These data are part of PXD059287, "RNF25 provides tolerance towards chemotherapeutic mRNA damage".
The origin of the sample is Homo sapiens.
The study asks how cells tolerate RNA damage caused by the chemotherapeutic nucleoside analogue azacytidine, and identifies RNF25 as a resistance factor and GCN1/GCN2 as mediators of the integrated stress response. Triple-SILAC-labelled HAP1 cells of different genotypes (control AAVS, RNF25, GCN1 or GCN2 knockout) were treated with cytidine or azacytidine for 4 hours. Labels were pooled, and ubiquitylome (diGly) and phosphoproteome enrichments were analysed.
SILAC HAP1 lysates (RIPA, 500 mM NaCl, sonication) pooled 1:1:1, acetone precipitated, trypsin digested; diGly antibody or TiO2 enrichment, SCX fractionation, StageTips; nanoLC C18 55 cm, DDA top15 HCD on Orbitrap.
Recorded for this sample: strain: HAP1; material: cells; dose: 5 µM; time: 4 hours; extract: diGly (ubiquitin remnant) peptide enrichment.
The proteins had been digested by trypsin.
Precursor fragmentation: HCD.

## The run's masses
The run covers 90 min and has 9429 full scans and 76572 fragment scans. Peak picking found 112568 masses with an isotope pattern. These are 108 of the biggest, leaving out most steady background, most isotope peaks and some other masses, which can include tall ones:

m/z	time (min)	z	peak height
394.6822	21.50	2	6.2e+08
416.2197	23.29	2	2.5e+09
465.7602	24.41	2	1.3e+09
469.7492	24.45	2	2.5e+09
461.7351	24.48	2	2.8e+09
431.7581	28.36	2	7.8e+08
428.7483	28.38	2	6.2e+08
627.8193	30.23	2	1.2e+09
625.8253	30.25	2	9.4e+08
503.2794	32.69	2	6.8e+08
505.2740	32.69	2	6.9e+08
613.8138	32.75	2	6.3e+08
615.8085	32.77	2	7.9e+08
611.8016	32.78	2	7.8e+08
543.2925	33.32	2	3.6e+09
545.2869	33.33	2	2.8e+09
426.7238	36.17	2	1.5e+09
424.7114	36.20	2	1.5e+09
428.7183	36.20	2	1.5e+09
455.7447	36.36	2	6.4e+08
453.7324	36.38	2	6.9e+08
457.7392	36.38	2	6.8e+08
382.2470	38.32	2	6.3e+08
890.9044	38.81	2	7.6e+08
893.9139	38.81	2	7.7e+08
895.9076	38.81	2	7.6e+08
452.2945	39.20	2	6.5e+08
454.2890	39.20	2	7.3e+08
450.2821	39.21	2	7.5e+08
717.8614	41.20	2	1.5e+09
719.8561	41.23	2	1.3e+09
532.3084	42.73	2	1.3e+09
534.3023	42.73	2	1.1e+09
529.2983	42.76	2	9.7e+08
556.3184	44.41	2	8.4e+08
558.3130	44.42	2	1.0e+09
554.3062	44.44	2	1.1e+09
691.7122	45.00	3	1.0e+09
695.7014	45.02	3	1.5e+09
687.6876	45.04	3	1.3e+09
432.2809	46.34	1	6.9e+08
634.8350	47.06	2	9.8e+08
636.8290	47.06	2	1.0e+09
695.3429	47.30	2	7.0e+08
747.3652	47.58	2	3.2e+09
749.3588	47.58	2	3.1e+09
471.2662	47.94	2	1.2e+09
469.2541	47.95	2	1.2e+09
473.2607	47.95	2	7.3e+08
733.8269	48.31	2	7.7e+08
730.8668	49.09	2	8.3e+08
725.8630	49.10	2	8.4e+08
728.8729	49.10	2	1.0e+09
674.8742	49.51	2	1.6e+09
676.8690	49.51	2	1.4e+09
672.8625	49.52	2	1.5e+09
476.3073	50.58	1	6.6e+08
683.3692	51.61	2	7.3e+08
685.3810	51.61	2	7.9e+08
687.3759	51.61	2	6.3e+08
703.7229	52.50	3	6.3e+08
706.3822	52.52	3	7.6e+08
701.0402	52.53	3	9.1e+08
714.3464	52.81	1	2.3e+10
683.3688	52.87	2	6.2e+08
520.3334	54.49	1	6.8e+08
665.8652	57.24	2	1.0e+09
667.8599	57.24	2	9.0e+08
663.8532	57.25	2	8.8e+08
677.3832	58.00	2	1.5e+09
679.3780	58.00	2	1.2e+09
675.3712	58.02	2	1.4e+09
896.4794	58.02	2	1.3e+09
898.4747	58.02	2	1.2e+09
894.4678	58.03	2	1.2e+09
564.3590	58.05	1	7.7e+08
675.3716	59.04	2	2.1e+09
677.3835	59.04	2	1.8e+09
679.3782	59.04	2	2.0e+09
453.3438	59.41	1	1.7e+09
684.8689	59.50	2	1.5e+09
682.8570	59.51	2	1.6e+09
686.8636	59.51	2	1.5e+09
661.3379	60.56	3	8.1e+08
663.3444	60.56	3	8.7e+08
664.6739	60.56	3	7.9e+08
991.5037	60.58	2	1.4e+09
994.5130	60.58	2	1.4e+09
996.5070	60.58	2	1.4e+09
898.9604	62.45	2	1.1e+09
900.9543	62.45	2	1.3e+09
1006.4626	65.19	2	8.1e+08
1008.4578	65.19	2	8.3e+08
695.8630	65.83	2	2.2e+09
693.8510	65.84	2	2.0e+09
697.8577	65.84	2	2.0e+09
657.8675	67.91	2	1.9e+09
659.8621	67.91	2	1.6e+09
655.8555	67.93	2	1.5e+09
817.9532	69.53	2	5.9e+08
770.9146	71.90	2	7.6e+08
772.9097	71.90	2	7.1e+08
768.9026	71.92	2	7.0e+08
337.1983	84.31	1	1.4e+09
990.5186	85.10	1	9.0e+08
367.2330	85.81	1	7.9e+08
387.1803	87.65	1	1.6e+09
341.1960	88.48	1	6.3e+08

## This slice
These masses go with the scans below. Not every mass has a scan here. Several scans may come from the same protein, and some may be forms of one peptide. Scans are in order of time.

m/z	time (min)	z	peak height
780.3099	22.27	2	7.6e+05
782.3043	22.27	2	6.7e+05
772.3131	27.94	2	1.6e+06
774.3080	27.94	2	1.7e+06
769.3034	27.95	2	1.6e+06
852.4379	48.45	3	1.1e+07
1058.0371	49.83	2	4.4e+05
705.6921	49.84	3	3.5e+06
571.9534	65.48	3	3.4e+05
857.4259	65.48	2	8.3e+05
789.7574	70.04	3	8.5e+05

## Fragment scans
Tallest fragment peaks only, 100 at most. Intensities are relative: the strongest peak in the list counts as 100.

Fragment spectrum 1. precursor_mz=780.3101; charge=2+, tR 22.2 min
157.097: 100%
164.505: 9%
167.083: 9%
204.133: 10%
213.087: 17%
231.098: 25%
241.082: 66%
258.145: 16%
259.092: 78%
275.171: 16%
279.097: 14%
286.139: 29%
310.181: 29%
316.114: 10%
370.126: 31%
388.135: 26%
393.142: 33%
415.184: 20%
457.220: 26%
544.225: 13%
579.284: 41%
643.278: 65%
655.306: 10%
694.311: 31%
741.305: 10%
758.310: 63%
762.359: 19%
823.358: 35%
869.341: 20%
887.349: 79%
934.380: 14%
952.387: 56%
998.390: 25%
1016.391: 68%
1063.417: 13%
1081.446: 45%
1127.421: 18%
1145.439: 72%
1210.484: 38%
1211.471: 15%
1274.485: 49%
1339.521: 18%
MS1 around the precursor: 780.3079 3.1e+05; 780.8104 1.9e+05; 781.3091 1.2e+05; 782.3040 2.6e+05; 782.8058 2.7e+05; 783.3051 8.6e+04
Best hit: GVEEEEEDGEM[Oxidation]R[Label:13C(6)]E
ID confidence: confident
Alternative assignments: none
Protein: Small nuclear ribonucleoprotein F (SNRPF, P62306)
Annotation:
m/z 157.10: b2
m/z 887.35: y7
m/z 259.09: int(EE)
m/z 1145.44: y9
m/z 1016.39: y8
m/z 241.08: int(EE-H2O)
m/z 643.28: y5
m/z 758.31: y6
m/z 1274.49: y10
m/z 579.28: y5-CH4SO
m/z 1210.48: y10-CH4SO
m/z 823.36: y7-CH4SO
m/z 694.31: y6-CH4SO
m/z 370.13: int(EEE-H2O)
m/z 310.18: y2
m/z 286.14: b3
m/z 457.22: y3
m/z 388.14: int(EEE)
m/z 231.10: int(EE-CO)
m/z 998.39: y8-H2O
m/z 415.18: b4
m/z 869.34: y7-H2O
m/z 1339.52: y11-CH4SO
m/z 1127.42: y9-H2O
m/z 258.15: a3
m/z 544.23: b5

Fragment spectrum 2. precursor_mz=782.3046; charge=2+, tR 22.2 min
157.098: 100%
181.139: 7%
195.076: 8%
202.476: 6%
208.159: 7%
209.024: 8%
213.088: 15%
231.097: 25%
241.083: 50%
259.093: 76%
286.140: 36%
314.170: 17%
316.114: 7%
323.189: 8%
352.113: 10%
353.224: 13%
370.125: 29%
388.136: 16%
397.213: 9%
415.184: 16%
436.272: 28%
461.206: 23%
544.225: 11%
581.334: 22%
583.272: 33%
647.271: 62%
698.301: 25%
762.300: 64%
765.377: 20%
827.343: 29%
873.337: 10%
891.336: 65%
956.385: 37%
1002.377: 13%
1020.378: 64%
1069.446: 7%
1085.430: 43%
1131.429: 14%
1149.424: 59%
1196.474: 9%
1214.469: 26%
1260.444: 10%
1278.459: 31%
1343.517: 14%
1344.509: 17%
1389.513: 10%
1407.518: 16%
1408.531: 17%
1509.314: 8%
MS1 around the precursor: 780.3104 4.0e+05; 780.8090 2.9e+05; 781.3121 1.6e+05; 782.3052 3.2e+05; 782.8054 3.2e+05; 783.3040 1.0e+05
Relative to scan 1, the neutral mass is about 3.99 Da heavier. The peaks in common include that scan's b2, b3, b4 and b5. Moved by the same mass: that scan's y2 to 314.17, y3 to 461.21, y5 to 647.27, y6 to 762.30, y7 to 891.34.
Best hit: GVEEEEEDGEM[Oxidation]R[Label:13C(6)15N(4)]E
ID confidence: confident
Alternative assignments: none
Protein: Small nuclear ribonucleoprotein F (SNRPF, P62306)
Annotation:
m/z 157.10: b2
m/z 259.09: int(EE)
m/z 891.34: y7
m/z 1020.38: y8
m/z 762.30: y6
m/z 647.27: y5
m/z 1149.42: y9
m/z 241.08: int(EE-H2O)
m/z 1085.43: y9-CH4SO
m/z 956.39: y8-CH4SO
m/z 286.14: b3
m/z 583.27: y5-CH4SO
m/z 1278.46: y10
m/z 370.13: int(EEE-H2O)
m/z 827.34: y7-CH4SO
m/z 1214.47: y10-CH4SO
m/z 231.10: int(EE-CO)
m/z 698.30: y6-CH4SO
m/z 461.21: y3
m/z 314.17: y2
m/z 1408.53: y11 isotope
m/z 1344.51: y11-CH4SO isotope
m/z 1407.52: y11
m/z 415.18: b4
m/z 388.14: int(EEE)
m/z 1343.52: y11-CH4SO
m/z 1131.43: y9-H2O
m/z 1002.38: y8-H2O
m/z 544.23: b5
m/z 873.34: y7-H2O
m/z 1389.51: y11-H2O
m/z 1260.44: y10-H2O

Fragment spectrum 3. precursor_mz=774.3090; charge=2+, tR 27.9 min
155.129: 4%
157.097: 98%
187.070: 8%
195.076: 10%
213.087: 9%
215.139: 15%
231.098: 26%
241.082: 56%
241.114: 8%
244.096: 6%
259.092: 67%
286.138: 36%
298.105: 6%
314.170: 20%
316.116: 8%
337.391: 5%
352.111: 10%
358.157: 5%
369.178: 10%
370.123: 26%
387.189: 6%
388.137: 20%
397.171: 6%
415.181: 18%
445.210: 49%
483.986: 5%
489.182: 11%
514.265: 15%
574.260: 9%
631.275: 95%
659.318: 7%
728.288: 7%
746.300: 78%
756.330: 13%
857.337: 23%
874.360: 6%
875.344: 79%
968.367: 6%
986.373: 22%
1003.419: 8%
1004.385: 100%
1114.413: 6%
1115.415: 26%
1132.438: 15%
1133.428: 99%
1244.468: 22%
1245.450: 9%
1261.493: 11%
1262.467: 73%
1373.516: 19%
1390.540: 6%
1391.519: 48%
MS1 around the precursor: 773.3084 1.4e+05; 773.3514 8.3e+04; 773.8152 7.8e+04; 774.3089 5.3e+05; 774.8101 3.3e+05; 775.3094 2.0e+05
Relative to scan 2, the neutral mass is about 15.99 Da lighter. Shared peaks include scan 2's b2, b3, b4 and y2. Moved by the same mass: scan 2's y3 to 445.21, y5 to 631.28, y6 to 746.30, y7 to 875.34, y8 to 1004.39.
Best hit: GVEEEEEDGEMR[Label:13C(6)15N(4)]E
ID confidence: confident
Alternative assignments: none
Protein: Small nuclear ribonucleoprotein F (SNRPF, P62306)
Annotation:
m/z 1004.39: y8
m/z 1133.43: y9
m/z 157.10: b2
m/z 631.28: y5
m/z 875.34: y7
m/z 746.30: y6
m/z 1262.47: y10
m/z 259.09: int(EE)
m/z 241.08: int(EE-H2O)
m/z 445.21: y3
m/z 1391.52: y11
m/z 286.14: b3
m/z 1115.42: y9-H2O
m/z 370.12: int(EEE-H2O)
m/z 231.10: int(EE-CO)
m/z 857.34: y7-H2O
m/z 1244.47: y10-H2O
m/z 986.37: y8-H2O
m/z 388.14: int(EEE)
m/z 314.17: y2
m/z 1373.52: y11-H2O
m/z 415.18: b4
m/z 1245.45: y10-NH3
m/z 187.07: int(GE)
m/z 728.29: y6-H2O
m/z 387.19: a4
m/z 397.17: b4-H2O

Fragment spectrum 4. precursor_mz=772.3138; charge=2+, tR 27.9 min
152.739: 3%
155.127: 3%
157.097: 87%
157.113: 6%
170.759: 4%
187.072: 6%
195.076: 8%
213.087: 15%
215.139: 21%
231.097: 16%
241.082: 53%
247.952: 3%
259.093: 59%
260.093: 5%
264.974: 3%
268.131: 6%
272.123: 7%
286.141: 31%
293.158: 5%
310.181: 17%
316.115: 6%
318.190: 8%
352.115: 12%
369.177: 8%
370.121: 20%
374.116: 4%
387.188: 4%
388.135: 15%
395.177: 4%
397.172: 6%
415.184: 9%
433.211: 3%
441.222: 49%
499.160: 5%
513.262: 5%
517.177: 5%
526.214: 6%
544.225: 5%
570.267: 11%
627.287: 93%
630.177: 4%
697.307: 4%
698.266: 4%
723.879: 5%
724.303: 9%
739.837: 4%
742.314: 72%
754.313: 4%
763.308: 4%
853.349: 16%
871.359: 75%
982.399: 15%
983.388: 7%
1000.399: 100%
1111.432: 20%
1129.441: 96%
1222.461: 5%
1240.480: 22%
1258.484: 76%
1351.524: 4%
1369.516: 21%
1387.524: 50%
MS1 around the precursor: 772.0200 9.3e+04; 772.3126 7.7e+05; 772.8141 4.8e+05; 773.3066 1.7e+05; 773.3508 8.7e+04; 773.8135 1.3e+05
Compared with scan 1, this peptide measures about 15.99 Da lighter. Recurring here: that scan's b2, b3, b4, b5 and y2. Moved by the same mass: scan 1's y3 to 441.22, y5 to 627.29, y6 to 742.31, y7 to 871.36, y8 to 1000.40.
Best hit: GVEEEEEDGEMR[Label:13C(6)]E
ID confidence: confident
Alternative assignments: none
Protein: Small nuclear ribonucleoprotein F (SNRPF, P62306)
Annotation:
m/z 1000.40: y8
m/z 1129.44: y9
m/z 627.29: y5
m/z 157.10: b2
m/z 1258.48: y10
m/z 871.36: y7
m/z 742.31: y6
m/z 259.09: int(EE)
m/z 241.08: int(EE-H2O)
m/z 1387.52: y11
m/z 441.22: y3
m/z 286.14: b3
m/z 1240.48: y10-H2O
m/z 1369.52: y11-H2O
m/z 1111.43: y9-H2O
m/z 310.18: y2
m/z 853.35: y7-H2O
m/z 231.10: int(EE-CO)
m/z 388.14: int(EEE)
m/z 982.40: y8-H2O
m/z 570.27: y4
m/z 415.18: b4
m/z 724.30: y6-H2O
m/z 268.13: b3-H2O
m/z 187.07: int(GE)
m/z 526.21: b5-H2O
m/z 397.17: b4-H2O
m/z 517.18: int(EEEE)
m/z 293.16: y2-NH3
m/z 544.23: b5
m/z 763.31: precursor-H2O^2+
m/z 387.19: a4

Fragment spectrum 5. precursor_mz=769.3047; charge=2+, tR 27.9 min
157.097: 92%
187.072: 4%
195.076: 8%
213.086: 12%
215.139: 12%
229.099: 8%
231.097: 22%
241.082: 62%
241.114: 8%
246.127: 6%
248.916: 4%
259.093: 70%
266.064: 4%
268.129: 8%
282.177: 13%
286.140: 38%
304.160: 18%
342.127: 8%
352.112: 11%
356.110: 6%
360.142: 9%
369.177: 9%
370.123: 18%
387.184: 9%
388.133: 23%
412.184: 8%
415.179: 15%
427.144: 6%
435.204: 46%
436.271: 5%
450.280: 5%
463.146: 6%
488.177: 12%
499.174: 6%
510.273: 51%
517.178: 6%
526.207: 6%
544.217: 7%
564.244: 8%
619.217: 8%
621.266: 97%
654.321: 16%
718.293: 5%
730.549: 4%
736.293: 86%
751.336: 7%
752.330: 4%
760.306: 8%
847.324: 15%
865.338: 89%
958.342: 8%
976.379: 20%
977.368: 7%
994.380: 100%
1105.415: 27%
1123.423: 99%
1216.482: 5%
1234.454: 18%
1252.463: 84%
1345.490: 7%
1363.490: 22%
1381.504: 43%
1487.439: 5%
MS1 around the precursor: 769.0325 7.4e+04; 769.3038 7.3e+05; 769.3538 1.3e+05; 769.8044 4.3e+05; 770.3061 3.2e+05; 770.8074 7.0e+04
Compared with scan 4, the neutral mass is about 6.02 Da lighter. Shared peaks include scan 4's b2, b3 and b4. Shifted by that mass: that scan's y2 to 304.16, y3 to 435.20, y4 to 564.24, y5 to 621.27, y6 to 736.29.
Best hit: GVEEEEEDGEMRE
ID confidence: confident
Alternative assignments: none
Protein: Small nuclear ribonucleoprotein F (SNRPF, P62306)
Annotation:
m/z 994.38: y8
m/z 1123.42: y9
m/z 621.27: y5
m/z 157.10: b2
m/z 865.34: y7
m/z 736.29: y6
m/z 1252.46: y10
m/z 259.09: int(EE)
m/z 241.08: int(EE-H2O)
m/z 435.20: y3
m/z 1381.50: y11
m/z 286.14: b3
m/z 1105.42: y9-H2O
m/z 388.13: int(EEE)
m/z 231.10: int(EE-CO)
m/z 1363.49: y11-H2O
m/z 976.38: y8-H2O
m/z 1234.45: b11
m/z 370.12: int(EEE-H2O)
m/z 304.16: y2
m/z 415.18: b4
m/z 847.32: y7-H2O
m/z 360.14: y6-NH3^2+
m/z 268.13: b3-H2O
m/z 564.24: y4
m/z 760.31: precursor-H2O^2+
m/z 517.18: int(EEEE)
m/z 187.07: int(GE)

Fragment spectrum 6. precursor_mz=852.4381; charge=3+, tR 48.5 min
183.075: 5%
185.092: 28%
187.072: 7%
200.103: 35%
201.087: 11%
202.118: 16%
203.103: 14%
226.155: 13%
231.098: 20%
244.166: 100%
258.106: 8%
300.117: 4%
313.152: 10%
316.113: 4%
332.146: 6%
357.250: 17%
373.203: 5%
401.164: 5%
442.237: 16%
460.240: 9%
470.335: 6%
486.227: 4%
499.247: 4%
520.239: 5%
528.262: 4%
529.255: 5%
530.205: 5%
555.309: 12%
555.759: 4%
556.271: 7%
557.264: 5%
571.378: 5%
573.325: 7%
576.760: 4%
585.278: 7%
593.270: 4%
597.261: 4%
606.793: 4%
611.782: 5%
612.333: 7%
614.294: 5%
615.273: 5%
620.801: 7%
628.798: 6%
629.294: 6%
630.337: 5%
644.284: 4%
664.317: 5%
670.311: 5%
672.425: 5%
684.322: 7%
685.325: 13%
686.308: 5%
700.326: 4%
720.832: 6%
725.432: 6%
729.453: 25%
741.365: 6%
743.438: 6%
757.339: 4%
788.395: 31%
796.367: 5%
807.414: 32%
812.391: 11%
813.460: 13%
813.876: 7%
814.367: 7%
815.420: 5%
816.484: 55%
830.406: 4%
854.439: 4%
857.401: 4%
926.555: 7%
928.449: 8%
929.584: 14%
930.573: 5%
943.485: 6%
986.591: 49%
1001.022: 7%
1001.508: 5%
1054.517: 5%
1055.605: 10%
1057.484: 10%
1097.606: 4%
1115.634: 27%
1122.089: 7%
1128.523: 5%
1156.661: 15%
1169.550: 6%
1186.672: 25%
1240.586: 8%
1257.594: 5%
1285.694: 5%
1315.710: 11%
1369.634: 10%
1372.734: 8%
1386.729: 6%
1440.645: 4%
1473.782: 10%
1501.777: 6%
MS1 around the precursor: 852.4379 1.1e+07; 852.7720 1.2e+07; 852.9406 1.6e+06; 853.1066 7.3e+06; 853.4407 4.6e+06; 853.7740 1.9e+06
Best hit: [Acetyl]-AAQKDQQK[GG]DAEAEGLSGTTLLPK
ID confidence: fairly confident
Alternative assignments: [Acetyl]-AAQK[GG]DQQKDAEAEGLSGTTLLPK, doubtful
Protein: Prenylated Rab acceptor protein 1 (RABAC1, Q9UI14)
Annotation for the first candidate:
m/z 244.17: y2
m/z 816.48: y8
m/z 986.59: y10
m/z 200.10: int(AQ)
m/z 185.09: b2
m/z 1115.63: y11
m/z 729.45: y7
m/z 1186.67: y12
m/z 357.25: y3
m/z 203.10: int(TT)
m/z 929.58: y9
m/z 226.16: y2-H2O
m/z 685.33: b11^2+
m/z 1315.71: y13
m/z 201.09: int(AE)
m/z 812.39: b7
m/z 313.15: b3
m/z 1369.63: b11
m/z 1240.59: b10
m/z 1122.09: y20^2+
m/z 556.27: b5
m/z 585.28: b9^2+
m/z 187.07: int(DA)
m/z 684.32: b6
m/z 620.80: b10^2+
m/z 813.88: b14^2+
m/z 1386.73: y14
m/z 1169.55: b9
m/z 1501.78: y15
m/z 720.83: b12^2+
m/z 470.34: y4
m/z 571.38: y5
m/z 614.29: int(DQQK[GG])
m/z 1054.52: b8
m/z 401.16: int(AEAE)
m/z 183.08: int(AE-H2O)
m/z 672.43: y6
m/z 1097.61: y11-H2O
m/z 316.11: int(DAE)
m/z 576.76: b9-NH3^2+

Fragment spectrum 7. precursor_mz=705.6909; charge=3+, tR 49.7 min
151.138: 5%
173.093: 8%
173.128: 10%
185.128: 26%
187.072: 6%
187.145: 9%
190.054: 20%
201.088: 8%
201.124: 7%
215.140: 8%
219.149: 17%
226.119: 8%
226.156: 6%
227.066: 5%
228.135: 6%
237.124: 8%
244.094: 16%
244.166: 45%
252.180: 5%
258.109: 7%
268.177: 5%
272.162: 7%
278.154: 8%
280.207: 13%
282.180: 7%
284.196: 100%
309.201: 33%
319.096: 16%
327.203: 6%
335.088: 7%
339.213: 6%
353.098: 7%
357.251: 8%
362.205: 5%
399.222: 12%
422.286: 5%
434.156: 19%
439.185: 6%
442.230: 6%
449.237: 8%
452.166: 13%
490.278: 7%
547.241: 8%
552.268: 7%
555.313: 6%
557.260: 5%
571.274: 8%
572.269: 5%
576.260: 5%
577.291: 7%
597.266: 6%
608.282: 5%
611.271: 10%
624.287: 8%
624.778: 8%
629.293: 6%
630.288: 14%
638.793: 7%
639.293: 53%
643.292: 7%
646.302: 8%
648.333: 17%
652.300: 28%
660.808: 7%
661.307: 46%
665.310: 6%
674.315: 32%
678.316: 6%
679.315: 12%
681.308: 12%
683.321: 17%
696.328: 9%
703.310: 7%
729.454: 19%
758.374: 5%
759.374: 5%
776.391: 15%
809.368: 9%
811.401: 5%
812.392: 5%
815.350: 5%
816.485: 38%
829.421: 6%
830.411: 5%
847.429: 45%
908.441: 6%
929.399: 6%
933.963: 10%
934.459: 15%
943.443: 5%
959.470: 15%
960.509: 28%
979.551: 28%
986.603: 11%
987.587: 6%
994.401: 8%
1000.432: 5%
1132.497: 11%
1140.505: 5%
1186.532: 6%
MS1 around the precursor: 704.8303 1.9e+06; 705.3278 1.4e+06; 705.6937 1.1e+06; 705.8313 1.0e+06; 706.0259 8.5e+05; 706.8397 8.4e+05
Compared with scan 6, the neutral mass is about 440.24 Da lighter. Shared peaks include that scan's y2, y3, y7 and y8. Shifted by that mass: that scan's b11 to 929.40 (b7 here).
Best hit: DQQK[GG]DAEAEGLSGTTLLPK
ID confidence: fairly confident
Alternative assignments: none
Protein: Prenylated Rab acceptor protein 1 (RABAC1, Q9UI14)
Annotation:
m/z 244.17: y2
m/z 816.49: y8
m/z 729.45: y7
m/z 244.09: b2
m/z 357.25: y3
m/z 929.40: b7
m/z 226.16: y2-H2O
m/z 597.27: b4-NH3
m/z 1000.43: b8
m/z 227.07: b2-NH3

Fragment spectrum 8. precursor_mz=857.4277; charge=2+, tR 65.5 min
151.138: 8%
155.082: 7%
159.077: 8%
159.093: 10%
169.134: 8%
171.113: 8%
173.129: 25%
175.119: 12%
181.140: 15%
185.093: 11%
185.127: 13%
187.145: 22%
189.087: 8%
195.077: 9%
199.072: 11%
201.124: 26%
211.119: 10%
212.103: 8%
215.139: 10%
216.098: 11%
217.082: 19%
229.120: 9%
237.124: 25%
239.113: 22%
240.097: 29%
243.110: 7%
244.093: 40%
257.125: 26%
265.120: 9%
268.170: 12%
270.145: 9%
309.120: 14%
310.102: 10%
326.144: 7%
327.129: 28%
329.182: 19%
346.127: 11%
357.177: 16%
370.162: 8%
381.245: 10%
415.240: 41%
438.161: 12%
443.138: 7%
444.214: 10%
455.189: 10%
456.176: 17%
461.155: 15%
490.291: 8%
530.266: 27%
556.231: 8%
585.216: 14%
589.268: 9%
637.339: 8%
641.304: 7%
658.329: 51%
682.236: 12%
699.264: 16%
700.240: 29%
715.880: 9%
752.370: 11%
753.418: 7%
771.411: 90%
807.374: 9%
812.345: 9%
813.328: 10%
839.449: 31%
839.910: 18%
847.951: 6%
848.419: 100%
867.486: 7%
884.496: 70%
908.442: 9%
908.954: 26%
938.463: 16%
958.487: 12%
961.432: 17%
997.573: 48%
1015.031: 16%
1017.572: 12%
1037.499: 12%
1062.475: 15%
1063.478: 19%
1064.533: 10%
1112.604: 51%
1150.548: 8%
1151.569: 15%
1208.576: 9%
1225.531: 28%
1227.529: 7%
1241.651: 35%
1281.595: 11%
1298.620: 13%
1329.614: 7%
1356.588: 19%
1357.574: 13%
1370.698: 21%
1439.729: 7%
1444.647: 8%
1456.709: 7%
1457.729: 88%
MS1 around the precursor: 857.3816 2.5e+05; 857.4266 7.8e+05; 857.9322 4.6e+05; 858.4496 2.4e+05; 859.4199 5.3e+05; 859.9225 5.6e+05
Best hit: QQSEEDLLLQDFSR[Label:13C(6)]
ID confidence: confident
Alternative assignments: none
Protein: Translocon-associated protein subunit gamma (SSR3, Q9UNL2)
Annotation:
m/z 848.42: precursor-H2O^2+
m/z 771.41: y6
m/z 1457.73: y12
m/z 884.50: y7
m/z 1112.60: y9
m/z 658.33: y5
m/z 997.57: y8
m/z 415.24: y3
m/z 244.09: int(QD)
m/z 1241.65: y10
m/z 240.10: b2-NH3
m/z 700.24: b6-NH3
m/z 327.13: b3-NH3
m/z 530.27: y4
m/z 201.12: int(DL-CO)
m/z 257.13: b2
m/z 239.11: b2-H2O
m/z 1370.70: y11
m/z 217.08: int(SE)
m/z 456.18: b4-NH3
m/z 699.26: b6-H2O
m/z 357.18: int(LQD)
m/z 181.14: y1
m/z 461.16: int(SEED)
m/z 585.22: b5-NH3
m/z 268.17: y2
m/z 199.07: int(SE-H2O)
m/z 1281.60: b11-H2O
m/z 346.13: int(SEE)
m/z 216.10: int(QS)
m/z 813.33: b7-NH3
m/z 455.19: b4-H2O
m/z 229.12: int(DL)
m/z 812.35: b7-H2O
m/z 189.09: int(SE-CO)
m/z 490.29: y8-H2O^2+
m/z 641.30: y5-NH3
m/z 326.14: b3-H2O
m/z 1439.73: y12-H2O

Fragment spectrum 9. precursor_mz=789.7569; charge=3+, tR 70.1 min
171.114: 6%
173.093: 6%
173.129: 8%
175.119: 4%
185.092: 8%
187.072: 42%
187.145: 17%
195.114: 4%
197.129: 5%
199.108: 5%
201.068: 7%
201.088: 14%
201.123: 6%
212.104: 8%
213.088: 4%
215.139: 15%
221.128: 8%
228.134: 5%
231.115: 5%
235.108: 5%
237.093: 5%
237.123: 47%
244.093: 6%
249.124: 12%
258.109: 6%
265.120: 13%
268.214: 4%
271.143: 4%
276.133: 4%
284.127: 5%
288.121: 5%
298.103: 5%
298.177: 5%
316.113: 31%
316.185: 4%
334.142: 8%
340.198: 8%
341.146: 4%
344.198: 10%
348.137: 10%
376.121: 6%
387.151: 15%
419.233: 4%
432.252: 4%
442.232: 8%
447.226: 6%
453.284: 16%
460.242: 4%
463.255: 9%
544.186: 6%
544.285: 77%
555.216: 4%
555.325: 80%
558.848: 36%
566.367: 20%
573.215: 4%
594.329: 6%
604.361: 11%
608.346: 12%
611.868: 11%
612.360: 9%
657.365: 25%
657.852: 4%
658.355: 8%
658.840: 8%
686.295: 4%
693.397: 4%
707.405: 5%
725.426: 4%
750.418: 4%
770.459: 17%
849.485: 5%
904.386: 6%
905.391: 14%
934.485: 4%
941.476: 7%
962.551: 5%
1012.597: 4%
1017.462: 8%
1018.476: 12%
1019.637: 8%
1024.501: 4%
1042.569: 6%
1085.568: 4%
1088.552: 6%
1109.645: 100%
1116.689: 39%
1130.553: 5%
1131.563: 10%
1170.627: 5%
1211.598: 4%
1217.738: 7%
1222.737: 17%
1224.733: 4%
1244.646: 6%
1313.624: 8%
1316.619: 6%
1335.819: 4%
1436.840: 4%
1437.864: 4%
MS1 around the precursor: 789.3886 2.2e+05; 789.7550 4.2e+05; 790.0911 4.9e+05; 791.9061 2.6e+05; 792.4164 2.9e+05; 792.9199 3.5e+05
Best hit: DAEAEGLSGTTLLPK[GG]LIPSGAGR
ID confidence: confident
Alternative assignments: none
Protein: Prenylated Rab acceptor protein 1 (RABAC1, Q9UI14)
Annotation:
m/z 1109.65: y10
m/z 555.33: y10^2+
m/z 544.29: y6
m/z 187.07: b2
m/z 316.11: b3
m/z 657.37: y7
m/z 566.37: int(LLPK[GG])
m/z 770.46: y8
m/z 187.15: int(TL-CO)
m/z 1222.74: y11
m/z 453.28: int(LPK[GG])
m/z 215.14: int(TL)
m/z 387.15: b4
m/z 201.09: int(AE)
m/z 611.87: y11^2+
m/z 185.09: int(PS)
m/z 173.13: int(LS-CO)
m/z 340.20: int(PK[GG])
m/z 258.11: int(AEG)
m/z 201.12: int(LS)
m/z 447.23: y5
m/z 1088.55: b22-NH3^2+
m/z 171.11: int(GL)
m/z 173.09: int(AE-CO)
m/z 298.10: b3-H2O
m/z 197.13: int(TL-H2O)
m/z 288.12: a3
m/z 298.18: int(IPS)
m/z 1335.82: y12
m/z 686.30: b7
m/z 316.19: int(TTL)
m/z 573.22: b6
m/z 175.12: y1
m/z 1436.84: y13
m/z 1012.60: y9

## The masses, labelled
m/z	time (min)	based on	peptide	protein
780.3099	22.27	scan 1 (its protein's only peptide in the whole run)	GVEEEEEDGEM[Oxidation]R[Label:13C(6)]E	SNRPF (rests on one peptide)
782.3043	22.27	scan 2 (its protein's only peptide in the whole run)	GVEEEEEDGEM[Oxidation]R[Label:13C(6)15N(4)]E	SNRPF (rests on one peptide)
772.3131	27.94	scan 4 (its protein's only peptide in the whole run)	GVEEEEEDGEMR[Label:13C(6)]E	SNRPF (rests on one peptide)
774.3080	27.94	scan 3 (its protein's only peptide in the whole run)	GVEEEEEDGEMR[Label:13C(6)15N(4)]E	SNRPF (rests on one peptide)
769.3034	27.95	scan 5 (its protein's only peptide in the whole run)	GVEEEEEDGEMRE	SNRPF (rests on one peptide)
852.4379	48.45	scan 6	[Acetyl]-AAQKDQQK[GG]DAEAEGLSGTTLLPK (site uncertain)	RABAC1
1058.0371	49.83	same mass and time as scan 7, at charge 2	DQQK[GG]DAEAEGLSGTTLLPK	RABAC1
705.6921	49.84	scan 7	DQQK[GG]DAEAEGLSGTTLLPK	RABAC1
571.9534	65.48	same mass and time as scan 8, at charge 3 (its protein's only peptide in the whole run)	QQSEEDLLLQDFSR[Label:13C(6)]	SSR3 (rests on one peptide)
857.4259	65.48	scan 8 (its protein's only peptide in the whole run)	QQSEEDLLLQDFSR[Label:13C(6)]	SSR3 (rests on one peptide)
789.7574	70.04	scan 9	DAEAEGLSGTTLLPK[GG]LIPSGAGR	RABAC1

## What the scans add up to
- Scans 6, 7 and 9: 3 peptides of Prenylated Rab acceptor protein 1 (RABAC1, Q9UI14). These scans cover residues 2-32 of its 185 residues.